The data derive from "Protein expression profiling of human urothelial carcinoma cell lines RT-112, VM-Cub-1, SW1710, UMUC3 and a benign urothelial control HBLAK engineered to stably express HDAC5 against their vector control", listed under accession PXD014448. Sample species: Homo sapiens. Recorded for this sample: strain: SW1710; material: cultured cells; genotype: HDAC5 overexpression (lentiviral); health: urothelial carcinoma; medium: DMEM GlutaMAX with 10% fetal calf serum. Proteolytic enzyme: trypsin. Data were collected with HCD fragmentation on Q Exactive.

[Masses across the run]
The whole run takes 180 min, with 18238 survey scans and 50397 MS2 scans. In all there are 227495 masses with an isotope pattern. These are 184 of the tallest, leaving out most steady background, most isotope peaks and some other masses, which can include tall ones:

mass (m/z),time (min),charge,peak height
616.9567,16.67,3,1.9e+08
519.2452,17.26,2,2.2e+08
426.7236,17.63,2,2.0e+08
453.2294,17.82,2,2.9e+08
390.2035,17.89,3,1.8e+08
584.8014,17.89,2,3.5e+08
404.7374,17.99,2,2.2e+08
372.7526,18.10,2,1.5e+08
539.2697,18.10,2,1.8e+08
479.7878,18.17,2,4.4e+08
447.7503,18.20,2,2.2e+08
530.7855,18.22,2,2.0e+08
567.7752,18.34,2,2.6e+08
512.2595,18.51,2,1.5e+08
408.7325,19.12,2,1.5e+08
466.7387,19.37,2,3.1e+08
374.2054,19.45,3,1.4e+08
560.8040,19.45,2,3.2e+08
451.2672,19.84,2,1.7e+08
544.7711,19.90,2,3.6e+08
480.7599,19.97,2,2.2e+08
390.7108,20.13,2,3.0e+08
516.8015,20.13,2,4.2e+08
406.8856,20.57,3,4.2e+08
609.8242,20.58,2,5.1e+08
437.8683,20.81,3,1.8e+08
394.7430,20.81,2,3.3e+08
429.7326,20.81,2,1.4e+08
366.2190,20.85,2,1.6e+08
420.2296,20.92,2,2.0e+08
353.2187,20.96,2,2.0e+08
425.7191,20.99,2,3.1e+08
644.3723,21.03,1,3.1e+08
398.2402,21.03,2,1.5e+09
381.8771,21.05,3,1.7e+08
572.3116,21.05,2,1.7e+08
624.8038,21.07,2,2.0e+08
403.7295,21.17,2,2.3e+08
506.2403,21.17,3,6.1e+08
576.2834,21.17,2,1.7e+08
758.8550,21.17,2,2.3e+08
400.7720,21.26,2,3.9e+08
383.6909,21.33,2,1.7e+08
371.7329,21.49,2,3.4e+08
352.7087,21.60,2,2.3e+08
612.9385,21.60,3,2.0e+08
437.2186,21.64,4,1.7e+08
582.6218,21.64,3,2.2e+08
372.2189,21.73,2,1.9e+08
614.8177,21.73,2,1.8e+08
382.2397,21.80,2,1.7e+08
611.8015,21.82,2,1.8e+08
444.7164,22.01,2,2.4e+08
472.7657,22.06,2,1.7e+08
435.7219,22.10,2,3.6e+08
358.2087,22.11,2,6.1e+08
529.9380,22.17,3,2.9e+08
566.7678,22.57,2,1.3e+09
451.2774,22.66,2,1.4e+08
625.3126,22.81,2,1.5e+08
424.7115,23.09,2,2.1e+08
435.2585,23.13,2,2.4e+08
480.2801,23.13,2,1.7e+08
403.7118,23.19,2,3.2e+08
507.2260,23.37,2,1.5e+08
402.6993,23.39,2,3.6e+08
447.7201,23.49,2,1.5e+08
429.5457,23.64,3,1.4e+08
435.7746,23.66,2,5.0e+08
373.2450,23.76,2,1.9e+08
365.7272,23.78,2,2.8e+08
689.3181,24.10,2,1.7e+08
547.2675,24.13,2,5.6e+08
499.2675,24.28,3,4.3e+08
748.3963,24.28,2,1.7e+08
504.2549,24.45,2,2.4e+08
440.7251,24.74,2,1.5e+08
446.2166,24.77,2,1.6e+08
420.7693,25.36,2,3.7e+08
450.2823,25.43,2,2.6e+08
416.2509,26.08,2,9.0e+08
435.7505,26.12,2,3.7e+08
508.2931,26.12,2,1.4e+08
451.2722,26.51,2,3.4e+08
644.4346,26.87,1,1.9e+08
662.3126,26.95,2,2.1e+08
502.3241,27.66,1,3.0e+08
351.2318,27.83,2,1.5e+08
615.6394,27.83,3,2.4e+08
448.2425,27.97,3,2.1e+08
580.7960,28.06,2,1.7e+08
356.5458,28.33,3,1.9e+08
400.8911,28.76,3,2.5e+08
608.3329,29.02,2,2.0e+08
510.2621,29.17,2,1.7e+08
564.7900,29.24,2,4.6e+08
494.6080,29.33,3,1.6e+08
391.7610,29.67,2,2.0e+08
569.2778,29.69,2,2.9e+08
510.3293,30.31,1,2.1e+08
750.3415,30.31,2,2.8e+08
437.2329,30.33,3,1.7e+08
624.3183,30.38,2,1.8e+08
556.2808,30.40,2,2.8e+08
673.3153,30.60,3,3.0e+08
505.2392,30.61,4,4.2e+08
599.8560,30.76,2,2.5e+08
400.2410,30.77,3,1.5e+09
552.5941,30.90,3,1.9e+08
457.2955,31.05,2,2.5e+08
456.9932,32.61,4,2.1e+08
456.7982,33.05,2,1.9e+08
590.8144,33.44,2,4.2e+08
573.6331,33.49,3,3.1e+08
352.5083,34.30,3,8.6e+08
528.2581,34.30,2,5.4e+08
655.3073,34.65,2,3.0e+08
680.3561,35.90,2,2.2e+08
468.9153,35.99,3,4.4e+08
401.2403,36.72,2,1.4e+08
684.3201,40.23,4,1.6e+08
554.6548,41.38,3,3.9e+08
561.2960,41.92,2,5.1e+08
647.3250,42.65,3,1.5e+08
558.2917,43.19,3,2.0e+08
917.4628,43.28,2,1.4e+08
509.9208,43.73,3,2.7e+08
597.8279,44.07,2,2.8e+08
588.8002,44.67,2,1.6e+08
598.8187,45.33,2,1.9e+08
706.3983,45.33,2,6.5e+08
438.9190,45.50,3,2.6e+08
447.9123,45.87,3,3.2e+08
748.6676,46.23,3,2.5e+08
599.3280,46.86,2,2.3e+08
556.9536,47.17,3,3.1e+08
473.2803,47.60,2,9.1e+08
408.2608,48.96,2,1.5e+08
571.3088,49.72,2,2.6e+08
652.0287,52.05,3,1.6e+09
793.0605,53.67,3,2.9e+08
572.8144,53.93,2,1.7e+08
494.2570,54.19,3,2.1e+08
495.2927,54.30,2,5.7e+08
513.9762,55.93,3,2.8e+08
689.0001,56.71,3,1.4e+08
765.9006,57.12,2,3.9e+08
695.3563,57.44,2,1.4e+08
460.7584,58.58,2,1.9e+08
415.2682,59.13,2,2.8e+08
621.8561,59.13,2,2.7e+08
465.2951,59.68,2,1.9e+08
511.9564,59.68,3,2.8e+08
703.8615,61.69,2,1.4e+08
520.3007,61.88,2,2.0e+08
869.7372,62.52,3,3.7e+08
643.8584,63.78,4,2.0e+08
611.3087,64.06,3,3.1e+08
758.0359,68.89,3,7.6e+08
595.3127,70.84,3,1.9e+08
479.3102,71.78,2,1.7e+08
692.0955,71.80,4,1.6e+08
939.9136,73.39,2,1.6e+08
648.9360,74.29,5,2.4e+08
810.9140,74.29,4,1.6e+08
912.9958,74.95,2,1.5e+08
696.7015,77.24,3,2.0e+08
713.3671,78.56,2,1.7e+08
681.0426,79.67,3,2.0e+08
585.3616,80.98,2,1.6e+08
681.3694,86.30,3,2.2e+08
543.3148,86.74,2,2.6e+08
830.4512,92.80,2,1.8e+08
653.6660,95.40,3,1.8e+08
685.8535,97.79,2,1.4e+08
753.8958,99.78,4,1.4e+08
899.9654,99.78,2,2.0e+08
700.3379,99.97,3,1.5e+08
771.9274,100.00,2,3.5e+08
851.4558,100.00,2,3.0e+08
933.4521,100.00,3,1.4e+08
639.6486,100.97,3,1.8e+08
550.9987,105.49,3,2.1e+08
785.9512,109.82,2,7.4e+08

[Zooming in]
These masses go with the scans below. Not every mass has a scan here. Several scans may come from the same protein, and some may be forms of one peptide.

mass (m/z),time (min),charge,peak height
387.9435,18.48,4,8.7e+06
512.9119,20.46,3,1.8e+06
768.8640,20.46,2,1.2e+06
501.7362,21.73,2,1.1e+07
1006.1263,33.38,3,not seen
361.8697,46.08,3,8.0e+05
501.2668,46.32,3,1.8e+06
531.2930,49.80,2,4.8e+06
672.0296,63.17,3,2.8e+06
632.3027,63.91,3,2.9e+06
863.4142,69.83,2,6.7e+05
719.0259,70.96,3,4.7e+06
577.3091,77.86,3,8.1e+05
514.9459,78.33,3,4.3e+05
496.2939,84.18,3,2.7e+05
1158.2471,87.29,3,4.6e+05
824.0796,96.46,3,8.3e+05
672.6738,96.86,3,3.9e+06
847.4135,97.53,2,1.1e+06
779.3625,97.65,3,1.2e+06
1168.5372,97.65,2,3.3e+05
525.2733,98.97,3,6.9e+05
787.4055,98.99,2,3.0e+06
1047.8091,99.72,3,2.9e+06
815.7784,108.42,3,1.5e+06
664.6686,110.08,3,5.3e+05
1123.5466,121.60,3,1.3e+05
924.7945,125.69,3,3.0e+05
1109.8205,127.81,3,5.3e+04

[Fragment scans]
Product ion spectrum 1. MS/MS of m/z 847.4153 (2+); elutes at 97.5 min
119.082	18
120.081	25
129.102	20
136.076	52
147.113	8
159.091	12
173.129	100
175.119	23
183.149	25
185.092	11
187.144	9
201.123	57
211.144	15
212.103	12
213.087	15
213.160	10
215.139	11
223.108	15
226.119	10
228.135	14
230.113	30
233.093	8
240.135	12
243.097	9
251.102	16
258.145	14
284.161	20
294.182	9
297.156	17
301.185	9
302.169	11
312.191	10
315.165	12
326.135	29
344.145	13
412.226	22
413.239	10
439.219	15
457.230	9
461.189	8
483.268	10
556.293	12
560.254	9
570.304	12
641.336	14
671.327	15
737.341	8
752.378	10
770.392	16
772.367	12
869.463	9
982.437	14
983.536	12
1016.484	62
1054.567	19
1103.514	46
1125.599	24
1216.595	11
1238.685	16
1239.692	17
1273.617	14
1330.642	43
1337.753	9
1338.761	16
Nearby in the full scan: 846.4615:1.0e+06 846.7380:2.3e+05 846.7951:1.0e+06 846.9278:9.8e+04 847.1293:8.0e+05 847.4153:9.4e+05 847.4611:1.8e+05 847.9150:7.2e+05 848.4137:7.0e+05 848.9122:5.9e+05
Call: YSIGGLSPFSEYAFR
Posterior probability: 0.99
Protein: Receptor-type tyrosine-protein phosphatase F (PTPRF, P10586)
Assigned peaks: Imm-F (120.081) | Imm-Y (136.076) | y1 (175.119) | a2 (223.108) | int IGG (228.135) | b2-H2O (233.093) | int SIG-H2O (240.135) | b2 (251.102) | int SIG (258.145) | int SIGG (315.165) | y4 (556.293) | y6 (772.367) | y8 (1016.484) | y9 (1103.514) | y10 (1216.595) | y11 (1273.617) | y12 (1330.642)

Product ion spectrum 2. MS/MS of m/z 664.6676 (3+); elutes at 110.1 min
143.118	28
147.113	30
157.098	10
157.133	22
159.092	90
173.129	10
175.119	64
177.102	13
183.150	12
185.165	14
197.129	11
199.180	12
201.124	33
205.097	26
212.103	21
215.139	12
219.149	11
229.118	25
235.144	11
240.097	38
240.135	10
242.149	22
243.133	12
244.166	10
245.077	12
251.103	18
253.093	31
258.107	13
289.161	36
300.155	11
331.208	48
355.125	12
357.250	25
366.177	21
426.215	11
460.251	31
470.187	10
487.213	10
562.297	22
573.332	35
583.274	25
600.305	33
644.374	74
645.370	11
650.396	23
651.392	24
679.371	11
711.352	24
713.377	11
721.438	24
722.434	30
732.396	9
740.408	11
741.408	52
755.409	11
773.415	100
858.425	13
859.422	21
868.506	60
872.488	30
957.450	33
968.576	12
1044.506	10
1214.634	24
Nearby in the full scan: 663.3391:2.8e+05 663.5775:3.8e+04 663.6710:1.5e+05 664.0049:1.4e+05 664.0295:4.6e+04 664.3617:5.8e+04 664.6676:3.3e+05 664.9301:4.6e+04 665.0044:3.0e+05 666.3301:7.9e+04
Call: QETQLLEDYVEAIEGVR
Posterior probability: 0.99
Protein: Endoplasmic reticulum mannosyl-oligosaccharide 1,2-alpha-mannosidase (MAN1B1, Q9UKM7)
Assigned peaks: y1 (175.119) | b2-H2O (240.097) | b2 (258.107) | int VEA (300.155) | y3 (331.208) | y4 (460.251) | b4-NH3 (470.187) | b4 (487.213) | y5 (573.332) | b5-NH3 (583.274) | b5 (600.305) | y6 (644.374) | b6 (713.377) | y7-H2O (755.409) | y7 (773.415) | y8 (872.488) | b8 (957.450)

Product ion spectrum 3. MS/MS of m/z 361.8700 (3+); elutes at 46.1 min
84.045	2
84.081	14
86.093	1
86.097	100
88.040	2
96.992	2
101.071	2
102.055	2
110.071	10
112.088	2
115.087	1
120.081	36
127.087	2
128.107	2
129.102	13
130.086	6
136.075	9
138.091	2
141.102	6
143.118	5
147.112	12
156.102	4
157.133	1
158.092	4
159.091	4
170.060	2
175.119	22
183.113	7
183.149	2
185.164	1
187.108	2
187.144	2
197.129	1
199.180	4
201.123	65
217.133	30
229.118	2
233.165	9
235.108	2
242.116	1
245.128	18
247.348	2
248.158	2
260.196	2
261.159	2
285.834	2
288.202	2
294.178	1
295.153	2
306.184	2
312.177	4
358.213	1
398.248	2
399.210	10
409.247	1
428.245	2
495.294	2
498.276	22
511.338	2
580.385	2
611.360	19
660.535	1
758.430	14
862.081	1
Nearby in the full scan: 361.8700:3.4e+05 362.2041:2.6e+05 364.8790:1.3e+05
Call: DLPFIVSHR
Posterior probability: 0.99
Protein: Tripeptidyl-peptidase 2 (TPP2, P29144)
Assigned peaks: Imm-L/I (86.097) | a1 (88.040) | Imm-H (110.071) | Imm-R-NH3 (112.088) | Imm-F (120.081) | y1-NH3 (158.092) | y1 (175.119) | int VS (187.108) | a2 (201.123) | int PF-CO (217.133) | b2 (229.118) | int FI-CO (233.165) | int PF (245.128) | int FI (261.159) | y7 3+ (285.834) | y2-NH3 (295.153) | y5 2+ (306.184) | y2 (312.177) | int LPF (358.213) | y3 (399.210) | y7 2+ (428.245) | y4 (498.276) | y5 (611.360) | y6 (758.430)

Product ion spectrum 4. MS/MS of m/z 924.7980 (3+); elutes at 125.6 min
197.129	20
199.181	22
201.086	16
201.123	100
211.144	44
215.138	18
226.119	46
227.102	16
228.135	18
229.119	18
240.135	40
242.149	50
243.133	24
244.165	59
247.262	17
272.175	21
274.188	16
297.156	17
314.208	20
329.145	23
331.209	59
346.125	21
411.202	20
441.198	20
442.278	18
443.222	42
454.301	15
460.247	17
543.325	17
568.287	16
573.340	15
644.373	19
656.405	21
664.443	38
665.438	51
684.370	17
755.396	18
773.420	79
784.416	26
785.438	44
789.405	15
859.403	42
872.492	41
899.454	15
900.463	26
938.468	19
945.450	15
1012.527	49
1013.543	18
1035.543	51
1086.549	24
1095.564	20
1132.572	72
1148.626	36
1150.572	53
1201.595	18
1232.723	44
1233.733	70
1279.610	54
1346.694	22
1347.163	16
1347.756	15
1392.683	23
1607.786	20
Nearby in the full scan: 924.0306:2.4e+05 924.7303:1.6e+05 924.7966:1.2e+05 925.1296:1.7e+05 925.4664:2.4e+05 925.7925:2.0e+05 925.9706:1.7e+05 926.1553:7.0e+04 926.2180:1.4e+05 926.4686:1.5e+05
Compared with scan 2, this peptide measures about 780.39 Da heavier. Shared peaks include that scan's y3, y4, y5, y6, y7 and y8.
Call: [-17.0265]-QWIQGGKQETQLLEDYVEAIEGVR
Posterior probability: 0.99
Protein: Endoplasmic reticulum mannosyl-oligosaccharide 1,2-alpha-mannosidase (MAN1B1, Q9UKM7)
Assigned peaks: y2 (274.188) | y3 (331.209) | b3 (411.202) | y4-NH3 (443.222) | y4 (460.247) | y5 (573.340) | y6 (644.373) | y7-H2O (755.396) | y7 (773.420) | y8 (872.492) | y9 (1035.543) | y10-H2O (1132.572) | y10 (1150.572) | y11 (1279.610) | y12 (1392.683)

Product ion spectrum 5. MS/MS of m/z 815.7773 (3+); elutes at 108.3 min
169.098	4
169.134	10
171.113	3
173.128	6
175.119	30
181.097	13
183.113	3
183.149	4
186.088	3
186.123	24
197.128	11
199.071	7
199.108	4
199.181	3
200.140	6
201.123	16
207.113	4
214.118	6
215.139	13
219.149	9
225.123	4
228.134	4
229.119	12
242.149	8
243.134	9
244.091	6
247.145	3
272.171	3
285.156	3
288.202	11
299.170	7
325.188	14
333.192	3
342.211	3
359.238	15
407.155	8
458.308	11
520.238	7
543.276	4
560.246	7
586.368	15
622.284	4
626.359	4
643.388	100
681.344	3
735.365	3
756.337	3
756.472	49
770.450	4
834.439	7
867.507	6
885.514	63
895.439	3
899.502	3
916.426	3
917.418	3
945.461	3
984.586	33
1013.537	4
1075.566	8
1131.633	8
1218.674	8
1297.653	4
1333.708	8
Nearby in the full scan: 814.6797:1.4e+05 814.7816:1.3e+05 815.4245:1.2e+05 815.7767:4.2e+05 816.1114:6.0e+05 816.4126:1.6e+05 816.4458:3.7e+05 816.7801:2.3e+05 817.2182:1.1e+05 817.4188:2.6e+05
Call: GKFPVQLENVDSFVELGQVALR
Posterior probability: 0.99
Protein: Nicastrin (NCSTN, Q92542)
Assigned peaks: b2-NH3 (169.098) | int PV-CO (169.134) | int LG (171.113) | y1 (175.119) | int GQ (186.088) | b2 (186.123) | int PV (197.128) | int VQ-CO (200.140) | int VE-CO (201.123) | b4-NH3 2+ (207.113) | int NV (214.118) | int LE-CO (215.139) | int FV-CO (219.149) | int LE-H2O (225.123) | int VQ (228.134) | int VE (229.119) | int QL (242.149) | int LE (243.134) | int EN (244.091) | int FV (247.145) | int GQV (285.156) | y2 (288.202) | int LGQ (299.170) | int PVQ (325.188) | b3 (333.192) | y3-NH3 (342.211) | y3 (359.238) | y4 (458.308) | y5 (586.368) | y6-NH3 (626.359) | y6 (643.388) | y7 (756.472) | b7 (770.450) | y8-H2O (867.507) | y8 (885.514) | b8 (899.502) | y9 (984.586) | b9 (1013.537) | y11 (1218.674) | y12 (1333.708)

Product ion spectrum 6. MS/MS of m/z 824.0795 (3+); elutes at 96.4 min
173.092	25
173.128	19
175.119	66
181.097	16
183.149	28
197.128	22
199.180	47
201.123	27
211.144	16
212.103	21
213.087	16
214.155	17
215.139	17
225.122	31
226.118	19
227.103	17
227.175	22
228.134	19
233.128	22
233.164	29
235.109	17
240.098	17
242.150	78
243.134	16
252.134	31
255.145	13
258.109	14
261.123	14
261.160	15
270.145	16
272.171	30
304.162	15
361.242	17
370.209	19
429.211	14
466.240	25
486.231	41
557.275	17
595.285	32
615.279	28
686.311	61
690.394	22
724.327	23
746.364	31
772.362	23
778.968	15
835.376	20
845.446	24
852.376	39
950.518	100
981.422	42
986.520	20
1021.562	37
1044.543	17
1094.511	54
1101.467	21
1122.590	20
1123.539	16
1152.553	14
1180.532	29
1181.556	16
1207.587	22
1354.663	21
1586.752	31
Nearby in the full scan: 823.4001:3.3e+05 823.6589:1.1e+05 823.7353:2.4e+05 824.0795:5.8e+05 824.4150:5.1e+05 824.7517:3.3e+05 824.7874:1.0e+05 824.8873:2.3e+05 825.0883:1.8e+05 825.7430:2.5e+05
Call: APPYQEPPWGGPATAPYSLETLK
Posterior probability: 0.90
Protein: Kanadaptin (SLC4A1AP, Q9BWU0)
Assigned peaks: y3 (361.242) | b4 (429.211) | b5 (557.275) | b6 (686.311) | y6 (690.394) | y8 (950.518) | y9 (1021.562) | y20-NH3 2+ (1094.511) | y10 (1122.590) | b10 (1123.539) | b11 (1180.532)

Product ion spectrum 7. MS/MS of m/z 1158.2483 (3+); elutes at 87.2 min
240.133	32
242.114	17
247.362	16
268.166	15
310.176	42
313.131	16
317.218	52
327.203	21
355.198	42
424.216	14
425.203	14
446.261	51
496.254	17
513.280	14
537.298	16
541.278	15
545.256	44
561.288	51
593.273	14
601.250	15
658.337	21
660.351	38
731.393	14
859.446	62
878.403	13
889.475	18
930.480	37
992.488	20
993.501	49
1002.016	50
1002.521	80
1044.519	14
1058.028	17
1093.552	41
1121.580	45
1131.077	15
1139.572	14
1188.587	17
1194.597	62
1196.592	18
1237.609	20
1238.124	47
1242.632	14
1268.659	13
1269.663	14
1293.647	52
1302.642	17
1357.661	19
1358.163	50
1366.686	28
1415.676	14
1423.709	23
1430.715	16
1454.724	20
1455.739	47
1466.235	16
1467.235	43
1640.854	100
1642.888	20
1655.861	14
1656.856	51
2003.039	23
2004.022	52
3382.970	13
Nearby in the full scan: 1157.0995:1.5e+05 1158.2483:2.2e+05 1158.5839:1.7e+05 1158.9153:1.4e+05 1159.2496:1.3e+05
Call: WSGPLSLQEVDEQPQHPLHVTYAGAAVDELGK via the M+1 peak
Posterior probability: 0.85
Protein: Phosphatidylethanolamine-binding protein 1 (PEBP1, P30086)
Assigned peaks: int SGP (242.114) | int GPL (268.166) | b3-H2O (313.131) | y3 (317.218) | int SGPL (355.198) | y4 (446.261) | a5 (513.280) | b5 (541.278) | y5 (561.288) | y6 (660.351) | y7 (731.393) | y9 (859.446) | y17 2+ (889.475) | y10 (930.480) | y19-NH3 2+ (993.501) | y19 2+ (1002.016) | y19 2+ isotope (1002.521) | y11 (1093.552) | y21-H2O 2+ (1121.580) | b20 2+ (1139.572) | y12 (1194.597) | y23 2+ (1237.609) | y13 (1293.647) | y25-NH3 2+ (1357.661) | y25-NH3 2+ isotope (1358.163) | y14 (1430.715) | y27 2+ (1466.235) | y16 (1640.854) | y19 (2003.039)

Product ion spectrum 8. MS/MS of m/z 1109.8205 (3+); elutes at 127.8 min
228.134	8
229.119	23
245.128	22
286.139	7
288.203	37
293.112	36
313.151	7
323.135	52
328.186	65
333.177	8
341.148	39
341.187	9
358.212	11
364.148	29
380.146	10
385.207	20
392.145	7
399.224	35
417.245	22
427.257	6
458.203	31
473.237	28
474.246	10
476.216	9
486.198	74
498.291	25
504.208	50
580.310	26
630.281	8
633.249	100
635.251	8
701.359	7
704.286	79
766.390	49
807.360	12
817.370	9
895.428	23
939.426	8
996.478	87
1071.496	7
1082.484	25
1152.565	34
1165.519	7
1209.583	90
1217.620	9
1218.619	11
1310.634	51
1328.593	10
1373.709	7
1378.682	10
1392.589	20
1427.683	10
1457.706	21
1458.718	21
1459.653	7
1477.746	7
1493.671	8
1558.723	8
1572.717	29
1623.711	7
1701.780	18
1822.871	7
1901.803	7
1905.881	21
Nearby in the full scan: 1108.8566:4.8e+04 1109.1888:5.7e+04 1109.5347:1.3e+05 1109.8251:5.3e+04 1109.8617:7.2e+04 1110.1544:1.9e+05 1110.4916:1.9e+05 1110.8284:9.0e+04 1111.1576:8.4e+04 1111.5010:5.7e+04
Call: VN[-17.0265]GSYEALSGGSTSEGFEDFTGGVTEWYELR
Posterior probability: 0.70
Protein: Calpain-1 catalytic subunit (CAPN1, P07384), if the peptide is right
Assigned peaks: y2 (288.203) | int YE (293.112) | a4 (313.151) | b4-H2O (323.135) | b4 (341.148) | int YEA (364.148) | int SYE (380.146) | int FED (392.145) | y3 (417.245) | a5 (476.216) | b5-H2O (486.198) | b5 (504.208) | y4 (580.310) | b6 (633.249) | b7 (704.286) | y5 (766.390) | b8 (817.370) | y6 (895.428) | y7 (996.478) | y9 (1152.565) | y10 (1209.583) | y11 (1310.634) | y12 (1457.706) | y12 isotope (1458.718) | y13 (1572.717) | y14 (1701.780) | y16 (1905.881)

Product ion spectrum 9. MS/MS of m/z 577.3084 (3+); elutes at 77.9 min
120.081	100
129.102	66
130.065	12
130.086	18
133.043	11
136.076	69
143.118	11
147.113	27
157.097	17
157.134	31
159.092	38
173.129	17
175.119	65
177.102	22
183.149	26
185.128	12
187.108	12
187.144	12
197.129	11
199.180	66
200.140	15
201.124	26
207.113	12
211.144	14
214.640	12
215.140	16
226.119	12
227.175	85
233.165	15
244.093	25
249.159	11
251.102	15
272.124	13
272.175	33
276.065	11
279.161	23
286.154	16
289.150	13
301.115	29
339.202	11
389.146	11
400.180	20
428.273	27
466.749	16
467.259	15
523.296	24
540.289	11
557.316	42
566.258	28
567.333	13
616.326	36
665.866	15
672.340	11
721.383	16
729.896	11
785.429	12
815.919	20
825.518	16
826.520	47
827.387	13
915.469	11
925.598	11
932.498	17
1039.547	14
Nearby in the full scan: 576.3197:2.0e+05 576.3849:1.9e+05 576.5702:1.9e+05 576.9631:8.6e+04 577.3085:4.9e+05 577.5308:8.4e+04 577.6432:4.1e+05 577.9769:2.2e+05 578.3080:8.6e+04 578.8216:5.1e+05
Call: VGDQVWLFIDEPRR
Posterior probability: 0.99
Protein: Alanine--tRNA ligase, cytoplasmic (AARS1, P49588)
Assigned peaks: Imm-F (120.081) | a2 (129.102) | b2 (157.097) | Imm-W (159.092) | y1 (175.119) | y3 2+ (214.640) | int DQ (244.093) | b3 (272.124) | y4 2+ (279.161) | int VW (286.154) | int GDQ (301.115) | b4 (400.180) | y3 (428.273) | y7 2+ (466.749) | y8 2+ (523.296) | y4-NH3 (540.289) | y4 (557.316) | y9 2+ (616.326) | y10 2+ (665.866) | y5 (672.340) | y11-NH3 2+ (721.383) | y11 2+ (729.896) | y6 (785.429) | y13 2+ (815.919) | y7-NH3 (915.469) | y7 (932.498)

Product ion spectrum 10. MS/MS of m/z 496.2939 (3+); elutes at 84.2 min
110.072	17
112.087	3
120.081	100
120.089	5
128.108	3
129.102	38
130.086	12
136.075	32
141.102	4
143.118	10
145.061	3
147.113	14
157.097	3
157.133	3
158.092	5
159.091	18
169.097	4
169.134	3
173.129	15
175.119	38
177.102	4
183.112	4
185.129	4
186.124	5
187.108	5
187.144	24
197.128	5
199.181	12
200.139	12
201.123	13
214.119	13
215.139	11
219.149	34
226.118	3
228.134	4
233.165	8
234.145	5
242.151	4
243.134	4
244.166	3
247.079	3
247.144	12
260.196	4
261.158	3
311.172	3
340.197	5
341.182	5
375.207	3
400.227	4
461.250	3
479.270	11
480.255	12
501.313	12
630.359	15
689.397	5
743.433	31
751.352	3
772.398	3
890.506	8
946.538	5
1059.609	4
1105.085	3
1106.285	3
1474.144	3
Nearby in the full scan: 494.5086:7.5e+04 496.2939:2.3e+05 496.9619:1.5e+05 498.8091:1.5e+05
Call: VNLTLGSIWDKIK
Posterior probability: 0.90
Protein: Isoform 2 of Neutral alpha-glucosidase AB (GANAB, Q14697-2)
Assigned peaks: y1-H2O (129.102) | y1-NH3 (130.086) | y1 (147.113) | Imm-W (159.091) | a2 (186.124) | b2 (214.119) | y2 (260.196) | y5 (689.397) | y8 (946.538) | y9 (1059.609)

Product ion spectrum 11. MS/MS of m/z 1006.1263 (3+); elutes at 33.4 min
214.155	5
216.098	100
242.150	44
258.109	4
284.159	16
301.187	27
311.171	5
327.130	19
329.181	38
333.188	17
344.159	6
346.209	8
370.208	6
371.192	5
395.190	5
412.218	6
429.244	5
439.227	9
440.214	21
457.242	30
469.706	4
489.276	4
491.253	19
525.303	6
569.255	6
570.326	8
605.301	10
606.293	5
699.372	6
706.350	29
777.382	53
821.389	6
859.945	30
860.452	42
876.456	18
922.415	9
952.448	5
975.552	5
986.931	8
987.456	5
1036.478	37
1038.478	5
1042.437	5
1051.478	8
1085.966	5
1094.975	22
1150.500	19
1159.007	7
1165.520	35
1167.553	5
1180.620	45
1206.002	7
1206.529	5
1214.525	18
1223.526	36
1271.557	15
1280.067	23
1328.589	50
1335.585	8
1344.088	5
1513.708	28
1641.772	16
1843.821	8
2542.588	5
Call: no peptide assigned

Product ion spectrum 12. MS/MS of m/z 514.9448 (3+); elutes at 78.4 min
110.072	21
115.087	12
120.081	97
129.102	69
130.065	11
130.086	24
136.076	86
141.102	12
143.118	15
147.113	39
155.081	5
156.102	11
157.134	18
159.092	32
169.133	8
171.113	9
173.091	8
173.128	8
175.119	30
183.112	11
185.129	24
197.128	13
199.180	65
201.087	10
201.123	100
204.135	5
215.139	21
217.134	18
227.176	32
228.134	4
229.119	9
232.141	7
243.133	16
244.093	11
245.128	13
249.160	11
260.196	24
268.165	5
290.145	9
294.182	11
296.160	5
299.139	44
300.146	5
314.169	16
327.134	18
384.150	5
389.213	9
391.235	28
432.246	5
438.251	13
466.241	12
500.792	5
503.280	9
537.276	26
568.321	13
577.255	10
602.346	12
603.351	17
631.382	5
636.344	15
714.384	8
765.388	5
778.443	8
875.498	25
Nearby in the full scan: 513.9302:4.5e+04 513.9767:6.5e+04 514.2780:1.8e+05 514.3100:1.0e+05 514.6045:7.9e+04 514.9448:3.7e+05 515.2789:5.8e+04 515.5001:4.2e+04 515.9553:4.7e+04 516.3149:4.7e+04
Call: DIYYLPFKDQLK
Posterior probability: 0.99
Protein: von Willebrand factor A domain-containing protein 8 (VWA8, A3KMH1)
Assigned peaks: Imm-F (120.081) | y1-H2O (129.102) | y1-NH3 (130.086) | Imm-Y (136.076) | y1 (147.113) | a2 (201.123) | b2 (229.119) | y2 (260.196) | y7 2+ (438.251) | y4 (503.280) | y5 (631.382) | b6 (765.388) | y6 (778.443) | y7 (875.498)

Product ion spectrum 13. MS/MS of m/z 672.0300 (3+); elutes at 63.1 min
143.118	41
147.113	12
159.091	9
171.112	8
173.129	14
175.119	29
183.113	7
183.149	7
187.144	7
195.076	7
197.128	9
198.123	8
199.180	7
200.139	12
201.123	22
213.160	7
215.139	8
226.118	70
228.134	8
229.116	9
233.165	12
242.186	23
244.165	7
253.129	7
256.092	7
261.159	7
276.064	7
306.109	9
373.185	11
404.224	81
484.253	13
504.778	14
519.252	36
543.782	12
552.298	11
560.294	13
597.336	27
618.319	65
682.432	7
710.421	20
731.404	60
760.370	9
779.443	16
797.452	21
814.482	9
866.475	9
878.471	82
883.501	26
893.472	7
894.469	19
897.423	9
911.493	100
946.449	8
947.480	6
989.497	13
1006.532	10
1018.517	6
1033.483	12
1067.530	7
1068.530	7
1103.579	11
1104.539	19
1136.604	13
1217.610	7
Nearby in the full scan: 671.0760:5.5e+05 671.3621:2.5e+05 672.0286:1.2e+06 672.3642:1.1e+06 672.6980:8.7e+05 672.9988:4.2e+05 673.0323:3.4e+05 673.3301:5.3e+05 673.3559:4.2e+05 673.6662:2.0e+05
Call: RPTELLSNPQFIVDGATR
Posterior probability: 0.99
Protein: Calpain-1 catalytic subunit (CAPN1, P07384)
Assigned peaks: int LS-CO (173.129) | y1 (175.119) | int LS-H2O (183.113) | int PQ-CO (198.123) | int LS (201.123) | int IV (213.160) | int PQ (226.118) | int FI-CO (233.165) | int FI (261.159) | int PQF (373.185) | y4 (404.224) | b4 (484.253) | b9 2+ (504.778) | y5 (519.252) | y10-NH3 2+ (543.782) | y10 2+ (552.298) | b10-NH3 2+ (560.294) | b5 (597.336) | y6 (618.319) | b6 (710.421) | y7 (731.404) | b7-H2O (779.443) | b7 (797.452) | y8 (878.471) | a8 (883.501) | b8-NH3 (894.469) | b8 (911.493) | y9-NH3 (989.497) | y9 (1006.532) | y10 (1103.579) | b10 (1136.604)

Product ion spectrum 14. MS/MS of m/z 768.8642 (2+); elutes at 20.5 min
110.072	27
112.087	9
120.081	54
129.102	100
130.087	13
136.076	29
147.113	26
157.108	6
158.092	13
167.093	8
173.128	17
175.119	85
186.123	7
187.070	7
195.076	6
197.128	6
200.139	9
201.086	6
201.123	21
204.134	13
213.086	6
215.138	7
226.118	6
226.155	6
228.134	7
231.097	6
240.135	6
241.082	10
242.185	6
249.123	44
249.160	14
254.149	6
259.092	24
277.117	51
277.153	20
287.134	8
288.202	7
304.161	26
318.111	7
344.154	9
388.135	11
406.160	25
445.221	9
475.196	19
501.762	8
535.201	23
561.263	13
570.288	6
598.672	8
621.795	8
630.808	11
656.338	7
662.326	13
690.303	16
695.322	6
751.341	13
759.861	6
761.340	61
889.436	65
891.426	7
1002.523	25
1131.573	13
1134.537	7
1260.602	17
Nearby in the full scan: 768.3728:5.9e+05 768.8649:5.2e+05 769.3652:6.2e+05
Call: FEEEIKAEQEER
Posterior probability: 0.99
Protein: EF-hand domain-containing protein D2 (EFHD2, Q96C19)
Assigned peaks: Imm-R-NH3 (112.087) | Imm-F (120.081) | y1-H2O (157.108) | y1-NH3 (158.092) | y1 (175.119) | int KA (200.139) | int AE (201.086) | int EE-CO (231.097) | int EE-H2O (241.082) | int IK (242.185) | a2 (249.123) | int EE (259.092) | b2 (277.117) | y2-NH3 (287.134) | y2 (304.161) | int EEE (388.135) | b3 (406.160) | y7 2+ (445.221) | y8 2+ (501.762) | b4 (535.201) | y4 (561.263) | y10-H2O 2+ (621.795) | y10 2+ (630.808) | y5 (690.303) | y11 2+ (695.322) | precursor-H2O 2+ (759.861) | y6 (761.340) | y7 (889.436) | y8 (1002.523) | y9 (1131.573) | y10 (1260.602)

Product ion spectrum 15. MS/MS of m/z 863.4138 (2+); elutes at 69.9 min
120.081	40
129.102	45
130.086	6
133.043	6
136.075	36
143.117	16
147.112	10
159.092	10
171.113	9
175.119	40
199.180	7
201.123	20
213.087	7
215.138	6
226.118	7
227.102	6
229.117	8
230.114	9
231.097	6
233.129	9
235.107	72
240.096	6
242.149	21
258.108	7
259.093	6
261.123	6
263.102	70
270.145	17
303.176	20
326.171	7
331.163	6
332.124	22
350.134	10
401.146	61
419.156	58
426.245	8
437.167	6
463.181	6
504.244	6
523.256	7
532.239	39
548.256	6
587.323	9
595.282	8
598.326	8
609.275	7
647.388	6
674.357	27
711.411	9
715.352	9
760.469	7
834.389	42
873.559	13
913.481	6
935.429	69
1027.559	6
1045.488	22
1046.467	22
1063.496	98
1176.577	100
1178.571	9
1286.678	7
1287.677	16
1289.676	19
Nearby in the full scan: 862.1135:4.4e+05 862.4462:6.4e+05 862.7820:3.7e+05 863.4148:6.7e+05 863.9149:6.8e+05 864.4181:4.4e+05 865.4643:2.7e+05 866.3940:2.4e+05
Call: DFSSIIQTC[+57.0215]SGNIQR
Posterior probability: 0.99
Protein: Syntaxin-12 (STX12, Q86Y82)
Assigned peaks: Imm-F (120.081) | Imm-C(cam) (133.043) | y1 (175.119) | int SI (201.123) | int QT (230.114) | a2 (235.107) | int IQ (242.149) | b2 (263.102) | y2 (303.176) | b3-H2O (332.124) | b3 (350.134) | b4-H2O (419.156) | b4 (437.167) | b5-H2O (532.239) | y5 (587.323) | y6 (674.357) | y7 (834.389) | y8 (935.429) | y9-H2O (1045.488) | y9-NH3 (1046.467) | y9 (1063.496) | y10 (1176.577) | y11 (1289.676)

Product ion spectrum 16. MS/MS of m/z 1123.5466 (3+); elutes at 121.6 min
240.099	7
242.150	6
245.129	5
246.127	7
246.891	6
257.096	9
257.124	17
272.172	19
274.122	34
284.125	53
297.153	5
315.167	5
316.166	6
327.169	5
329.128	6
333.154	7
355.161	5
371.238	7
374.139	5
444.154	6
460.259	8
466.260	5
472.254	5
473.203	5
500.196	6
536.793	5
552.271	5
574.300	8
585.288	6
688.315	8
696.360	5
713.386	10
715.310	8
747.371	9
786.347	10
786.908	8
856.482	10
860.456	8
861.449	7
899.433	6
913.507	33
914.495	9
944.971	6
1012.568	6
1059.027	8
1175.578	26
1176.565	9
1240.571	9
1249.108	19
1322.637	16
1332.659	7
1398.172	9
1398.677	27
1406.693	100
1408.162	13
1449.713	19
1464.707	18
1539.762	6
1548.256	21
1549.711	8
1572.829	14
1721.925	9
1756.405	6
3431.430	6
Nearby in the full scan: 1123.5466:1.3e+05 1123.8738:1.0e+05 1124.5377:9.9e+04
Call: IC[+57.0215]PADPAFFSFINNSDLWVANIETGEERR
Posterior probability: 0.90
Protein: Dipeptidyl peptidase 9 (DPP9, Q86TI2)
Assigned peaks: a2 (246.127) | b2 (274.122) | int PAD (284.125) | int PAF (316.166) | int C[+57.0215]PA (329.128) | int ADPA (355.161) | int C[+57.0215]PAD (444.154) | y3 (460.259) | y9 2+ (552.271) | y6 (747.371) | y13 2+ (786.908) | y16 2+ (944.971) | y20 2+ (1175.578) | y21 2+ (1249.108) | y22 2+ (1322.637) | y24-NH3 2+ (1398.172) | y24-NH3 2+ isotope (1398.677) | y24 2+ (1406.693) | y27-NH3 2+ (1539.762) | y27 2+ (1548.256) | y13 (1572.829)

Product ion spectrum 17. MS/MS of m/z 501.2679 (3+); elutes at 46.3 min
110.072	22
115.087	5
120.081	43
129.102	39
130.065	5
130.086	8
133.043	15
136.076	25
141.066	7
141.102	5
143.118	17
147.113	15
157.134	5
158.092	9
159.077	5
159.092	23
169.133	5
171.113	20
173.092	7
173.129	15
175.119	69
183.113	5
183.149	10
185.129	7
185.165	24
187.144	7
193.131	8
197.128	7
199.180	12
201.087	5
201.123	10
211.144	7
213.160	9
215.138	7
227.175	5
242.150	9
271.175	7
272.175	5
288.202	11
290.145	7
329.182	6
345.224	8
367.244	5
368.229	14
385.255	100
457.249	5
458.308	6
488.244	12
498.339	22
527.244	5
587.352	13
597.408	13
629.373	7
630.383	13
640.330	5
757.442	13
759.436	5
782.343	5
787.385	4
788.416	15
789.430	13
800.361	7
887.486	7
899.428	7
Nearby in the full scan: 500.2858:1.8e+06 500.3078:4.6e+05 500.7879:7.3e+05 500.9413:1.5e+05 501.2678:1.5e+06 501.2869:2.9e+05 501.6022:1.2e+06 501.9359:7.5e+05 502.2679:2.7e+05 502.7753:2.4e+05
Call: [+57.0215]-LGIGMDTC[+57.0215]VIPLR
Posterior probability: 0.55
Next best: LGIGM[+57.0215]DTC[+57.0215]VIPLR - 0.10
The site of the modification is ambiguous.
Protein: Selenide, water dikinase 1 (SEPHS1, P49903), if the peptide is right
Assigned peaks for the first candidate: Imm-C(cam) (133.043) | a1 (143.118) | y1-NH3 (158.092) | b1 (171.113) | y1 (175.119) | y3 2+ (193.131) | y2-NH3 (271.175) | y2 (288.202) | y3-H2O (367.244) | y3-NH3 (368.229) | y3 (385.255) | y4 (498.339) | y5 (597.408) | y6 (757.442)

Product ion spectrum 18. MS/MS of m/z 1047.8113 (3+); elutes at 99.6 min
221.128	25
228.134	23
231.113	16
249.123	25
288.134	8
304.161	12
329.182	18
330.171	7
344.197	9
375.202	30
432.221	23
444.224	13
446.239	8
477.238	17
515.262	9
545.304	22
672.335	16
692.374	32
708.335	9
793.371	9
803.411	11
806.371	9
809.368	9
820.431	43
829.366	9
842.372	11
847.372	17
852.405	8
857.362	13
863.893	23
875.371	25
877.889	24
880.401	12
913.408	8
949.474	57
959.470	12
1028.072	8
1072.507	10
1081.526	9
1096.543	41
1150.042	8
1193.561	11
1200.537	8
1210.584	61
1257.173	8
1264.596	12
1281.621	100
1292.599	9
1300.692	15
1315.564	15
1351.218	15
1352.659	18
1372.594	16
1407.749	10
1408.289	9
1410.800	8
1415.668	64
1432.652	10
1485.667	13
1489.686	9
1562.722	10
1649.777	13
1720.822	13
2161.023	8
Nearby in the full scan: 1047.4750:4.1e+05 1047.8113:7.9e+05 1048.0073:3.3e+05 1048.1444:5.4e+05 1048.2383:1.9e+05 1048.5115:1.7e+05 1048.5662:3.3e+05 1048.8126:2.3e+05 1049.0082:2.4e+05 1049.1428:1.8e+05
Call: not identified

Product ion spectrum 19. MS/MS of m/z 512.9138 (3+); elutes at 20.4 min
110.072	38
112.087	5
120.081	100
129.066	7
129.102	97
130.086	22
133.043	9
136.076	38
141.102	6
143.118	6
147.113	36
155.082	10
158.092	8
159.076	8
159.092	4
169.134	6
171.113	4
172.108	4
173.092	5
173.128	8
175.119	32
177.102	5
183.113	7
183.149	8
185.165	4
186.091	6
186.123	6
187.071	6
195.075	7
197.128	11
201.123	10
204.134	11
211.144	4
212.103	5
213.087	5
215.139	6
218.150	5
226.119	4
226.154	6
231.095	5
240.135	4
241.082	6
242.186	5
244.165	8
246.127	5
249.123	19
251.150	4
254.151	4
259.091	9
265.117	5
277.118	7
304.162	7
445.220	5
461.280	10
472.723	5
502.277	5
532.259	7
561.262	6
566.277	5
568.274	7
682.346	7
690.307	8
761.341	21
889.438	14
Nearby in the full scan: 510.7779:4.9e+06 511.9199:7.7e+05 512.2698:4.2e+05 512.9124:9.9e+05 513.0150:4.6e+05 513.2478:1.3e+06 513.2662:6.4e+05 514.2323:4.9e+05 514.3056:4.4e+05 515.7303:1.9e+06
Same neutral mass as scan 14, at another charge and at about the same time. Recurring here: that scan's b2, y1, y2, y4, y5, y6, y7 and y7 2+.
Call: FEEEIKAEQEER
Posterior probability: 0.99
Protein: EF-hand domain-containing protein D2 (EFHD2, Q96C19)
Assigned peaks: Imm-R-NH3 (112.087) | Imm-F (120.081) | y1-NH3 (158.092) | y1 (175.119) | a2 (249.123) | b2 (277.118) | y2 (304.162) | y7 2+ (445.220) | y4 (561.262) | y5 (690.307) | y6 (761.341) | y7 (889.438)

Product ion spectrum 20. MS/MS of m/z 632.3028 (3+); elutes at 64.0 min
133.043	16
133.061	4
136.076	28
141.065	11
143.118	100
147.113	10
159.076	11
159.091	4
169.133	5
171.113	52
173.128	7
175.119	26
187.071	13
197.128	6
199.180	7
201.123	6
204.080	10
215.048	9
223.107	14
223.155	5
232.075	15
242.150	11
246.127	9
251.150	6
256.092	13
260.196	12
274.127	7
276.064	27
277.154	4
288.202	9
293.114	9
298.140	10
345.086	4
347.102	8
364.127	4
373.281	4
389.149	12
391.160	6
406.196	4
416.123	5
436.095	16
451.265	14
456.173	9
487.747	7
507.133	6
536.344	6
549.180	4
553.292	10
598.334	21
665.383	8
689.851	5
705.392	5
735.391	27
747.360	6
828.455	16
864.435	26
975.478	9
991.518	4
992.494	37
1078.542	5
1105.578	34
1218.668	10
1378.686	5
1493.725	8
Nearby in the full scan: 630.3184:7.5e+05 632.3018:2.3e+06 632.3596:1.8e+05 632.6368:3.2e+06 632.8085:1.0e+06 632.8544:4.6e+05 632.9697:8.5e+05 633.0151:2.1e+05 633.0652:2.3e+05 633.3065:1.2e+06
Call: AVAC[+57.0215]DC[+57.0215]LLQEHFYLR
Posterior probability: 0.99
Protein: Large ribosomal subunit protein mL65 (MRPS30, Q9NP92)
Assigned peaks: Imm-C(cam) (133.043) | Imm-Y (136.076) | a2 (143.118) | b2 (171.113) | y1 (175.119) | int AC[+57.0215]-CO (204.080) | int AC[+57.0215] (232.075) | b3 (242.150) | int C[+57.0215]D (276.064) | int YL (277.154) | y2 (288.202) | int AC[+57.0215]D (347.102) | int DC[+57.0215]L (389.149) | int C[+57.0215]DC[+57.0215] (436.095) | y3 (451.265) | y7-H2O 2+ (487.747) | int AC[+57.0215]DC[+57.0215] (507.133) | int C[+57.0215]DC[+57.0215]L (549.180) | y8 2+ (553.292) | y4 (598.334) | y10 2+ (689.851) | y5 (735.391) | y11 2+ (747.360) | y6 (864.435) | y7 (992.494) | y8 (1105.578) | y9 (1218.668) | y10 (1378.686) | y11 (1493.725)
Likely co-fragmented peptide: ADSYYEYLLK [z=2] - y1 (147.113) | b2 (187.071) | y2 (260.196) | y3 (373.281) | y4 (536.344) | y5 (665.383) | y7 (991.518) | y8 (1078.542)

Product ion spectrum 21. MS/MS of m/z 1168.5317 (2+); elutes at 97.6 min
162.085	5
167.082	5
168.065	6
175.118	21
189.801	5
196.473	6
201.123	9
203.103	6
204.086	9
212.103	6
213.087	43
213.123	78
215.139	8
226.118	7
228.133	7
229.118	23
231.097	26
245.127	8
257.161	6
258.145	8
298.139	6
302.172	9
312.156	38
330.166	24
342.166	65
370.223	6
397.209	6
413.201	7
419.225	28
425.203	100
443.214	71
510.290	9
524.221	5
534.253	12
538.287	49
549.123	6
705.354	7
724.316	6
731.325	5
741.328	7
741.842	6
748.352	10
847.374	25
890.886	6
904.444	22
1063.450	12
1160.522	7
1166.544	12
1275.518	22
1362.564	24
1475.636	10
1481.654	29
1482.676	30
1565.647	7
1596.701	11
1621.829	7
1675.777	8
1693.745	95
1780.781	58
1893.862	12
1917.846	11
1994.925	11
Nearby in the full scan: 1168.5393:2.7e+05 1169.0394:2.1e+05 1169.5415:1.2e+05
Call: [+42.0106]-AVETLSPDWEFDRVDDGSQK
Posterior probability: 0.90
Protein: WASH complex subunit 4 (WASHC4, Q2M389)
Assigned peaks: int LS (201.123) | int ET-CO (203.103) | int PD (213.087) | b2 (213.123) | int TL (215.139) | int VE (229.118) | int ET (231.097) | y2-H2O (257.161) | y2-NH3 (258.145) | int TLS (302.172) | int VET-H2O (312.156) | int VET (330.166) | b3 (342.166) | int LSPD (413.201) | y4 (419.225) | b4-H2O (425.203) | b4 (443.214) | y5 (534.253) | b5-H2O (538.287) | y7-NH3 (731.325) | y12 2+ (741.328) | y7 (748.352) | y14 2+ (847.374) | y15 2+ (890.886) | y8 (904.444) | y10 (1166.544) | y12 (1481.654) | y13 (1596.701) | y14 (1693.745) | y15 (1780.781) | y16 (1893.862) | b16 (1917.846) | y17 (1994.925)

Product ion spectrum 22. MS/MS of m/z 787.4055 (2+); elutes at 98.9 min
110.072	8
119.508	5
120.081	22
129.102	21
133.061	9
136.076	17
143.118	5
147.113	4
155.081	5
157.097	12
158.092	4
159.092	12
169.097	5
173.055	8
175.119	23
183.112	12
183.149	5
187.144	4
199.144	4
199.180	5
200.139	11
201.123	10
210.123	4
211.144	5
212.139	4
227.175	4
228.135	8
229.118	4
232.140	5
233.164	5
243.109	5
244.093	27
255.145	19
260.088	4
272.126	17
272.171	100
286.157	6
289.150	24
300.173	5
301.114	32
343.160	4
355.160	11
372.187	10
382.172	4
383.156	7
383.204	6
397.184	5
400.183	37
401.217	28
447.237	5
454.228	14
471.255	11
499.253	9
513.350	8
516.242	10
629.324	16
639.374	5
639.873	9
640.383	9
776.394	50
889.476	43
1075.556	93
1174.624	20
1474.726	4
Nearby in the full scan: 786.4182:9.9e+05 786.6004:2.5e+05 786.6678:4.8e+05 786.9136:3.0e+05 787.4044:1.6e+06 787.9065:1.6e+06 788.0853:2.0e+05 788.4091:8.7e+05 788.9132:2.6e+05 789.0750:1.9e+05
Against scan 9, the neutral mass is about 156.11 Da lighter. The peaks in common include that scan's b2, b3, b4 and y1. Shifted by that mass: that scan's y3 to 272.171 (y2 here), y4 to 401.217 (y3 here), y5 to 516.242 (y4 here), y6 to 629.324 (y5 here), y7 to 776.394 (y6 here).
Call: VGDQVWLFIDEPR
Posterior probability: 0.99
Protein: Alanine--tRNA ligase, cytoplasmic (AARS1, P49588)
Assigned peaks: Imm-F (120.081) | a2 (129.102) | b2 (157.097) | y1-NH3 (158.092) | Imm-W (159.092) | int GD (173.055) | y1 (175.119) | int QV-CO (200.139) | int ID-CO (201.123) | int QV (228.135) | int ID (229.118) | int DQ (244.093) | y2-NH3 (255.145) | b3 (272.126) | y2 (272.171) | int VW (286.157) | int WL (300.173) | int GDQ (301.114) | int DQV (343.160) | a4 (372.187) | b4-H2O (382.172) | b4-NH3 (383.156) | y3-H2O (383.204) | b4 (400.183) | y3 (401.217) | int WLF (447.237) | a5 (471.255) | b5 (499.253) | y4 (516.242) | y5 (629.324) | y6 (776.394) | y7 (889.476) | y8 (1075.556) | y9 (1174.624) | y12 (1474.726)

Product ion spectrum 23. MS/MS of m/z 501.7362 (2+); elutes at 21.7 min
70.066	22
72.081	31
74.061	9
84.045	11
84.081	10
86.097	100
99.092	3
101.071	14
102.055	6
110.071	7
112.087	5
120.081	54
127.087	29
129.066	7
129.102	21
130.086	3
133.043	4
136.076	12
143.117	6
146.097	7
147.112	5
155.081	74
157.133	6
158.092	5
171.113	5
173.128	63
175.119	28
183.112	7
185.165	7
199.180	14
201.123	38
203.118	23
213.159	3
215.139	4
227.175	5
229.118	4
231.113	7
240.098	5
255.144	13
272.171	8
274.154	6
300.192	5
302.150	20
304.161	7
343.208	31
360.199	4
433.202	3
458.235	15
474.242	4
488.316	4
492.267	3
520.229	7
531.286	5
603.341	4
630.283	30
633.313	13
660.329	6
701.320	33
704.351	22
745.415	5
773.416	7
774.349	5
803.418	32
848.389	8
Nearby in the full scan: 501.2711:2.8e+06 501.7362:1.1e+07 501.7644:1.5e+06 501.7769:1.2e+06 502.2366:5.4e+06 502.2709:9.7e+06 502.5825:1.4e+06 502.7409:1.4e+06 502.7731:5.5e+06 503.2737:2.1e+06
Call: MIGAC[+57.0215]HASR
Posterior probability: 0.85
Protein: Thyroid hormone receptor beta (THRB, P10828) (or a close relative)
Assigned peaks: Imm-L/I (86.097) | Imm-H (110.071) | Imm-R-NH3 (112.087) | Imm-C(cam) (133.043) | y1-NH3 (158.092) | y1 (175.119) | a3 (274.154) | b3 (302.150) | y5 (630.283) | y6 (701.320)

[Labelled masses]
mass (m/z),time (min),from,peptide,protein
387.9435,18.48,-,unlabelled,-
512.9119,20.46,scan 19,FEEEIKAEQEER,EFHD2
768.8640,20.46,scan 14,FEEEIKAEQEER,EFHD2
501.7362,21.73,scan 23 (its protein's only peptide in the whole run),MIGAC[+57.0215]HASR,THRB (or a close relative) (rests on one peptide)
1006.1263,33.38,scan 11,unlabelled,-
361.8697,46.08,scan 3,DLPFIVSHR,TPP2
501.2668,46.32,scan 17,[+57.0215]-LGIGMDTC[+57.0215]VIPLR (uncertain),"SEPHS1, if the peptide is right"
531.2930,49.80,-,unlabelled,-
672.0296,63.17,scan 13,RPTELLSNPQFIVDGATR,CAPN1
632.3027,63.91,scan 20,AVAC[+57.0215]DC[+57.0215]LLQEHFYLR,MRPS30
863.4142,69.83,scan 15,DFSSIIQTC[+57.0215]SGNIQR,STX12
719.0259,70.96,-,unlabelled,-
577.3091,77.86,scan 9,VGDQVWLFIDEPRR,AARS1
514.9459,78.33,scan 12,DIYYLPFKDQLK,VWA8
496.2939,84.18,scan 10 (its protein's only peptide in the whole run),VNLTLGSIWDKIK,GANAB (rests on one peptide)
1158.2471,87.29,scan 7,WSGPLSLQEVDEQPQHPLHVTYAGAAVDELGK via the M+1 peak,PEBP1
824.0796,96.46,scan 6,APPYQEPPWGGPATAPYSLETLK,SLC4A1AP
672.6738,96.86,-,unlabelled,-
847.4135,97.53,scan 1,YSIGGLSPFSEYAFR,PTPRF
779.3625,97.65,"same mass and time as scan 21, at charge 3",[+42.0106]-AVETLSPDWEFDRVDDGSQK,WASHC4
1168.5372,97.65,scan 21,[+42.0106]-AVETLSPDWEFDRVDDGSQK,WASHC4
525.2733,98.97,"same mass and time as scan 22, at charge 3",VGDQVWLFIDEPR,AARS1
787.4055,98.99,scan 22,VGDQVWLFIDEPR,AARS1
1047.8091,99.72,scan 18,unlabelled,-
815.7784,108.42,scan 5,GKFPVQLENVDSFVELGQVALR,NCSTN
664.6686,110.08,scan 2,QETQLLEDYVEAIEGVR,MAN1B1
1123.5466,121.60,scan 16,IC[+57.0215]PADPAFFSFINNSDLWVANIETGEERR,DPP9
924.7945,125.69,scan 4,[-17.0265]-QWIQGGKQETQLLEDYVEAIEGVR,MAN1B1
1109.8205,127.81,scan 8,VN[-17.0265]GSYEALSGGSTSEGFEDFTGGVTEWYELR (uncertain),"CAPN1, if the peptide is right"

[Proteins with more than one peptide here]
- Scans 2 and 4: 2 peptides of Endoplasmic reticulum mannosyl-oligosaccharide 1,2-alpha-mannosidase (MAN1B1, Q9UKM7). These scans cover residues 472-495 of its 699 residues.
- Scans 9 and 22: 2 peptides of Alanine--tRNA ligase, cytoplasmic (AARS1, P49588). These scans cover residues 585-598 of its 968 residues.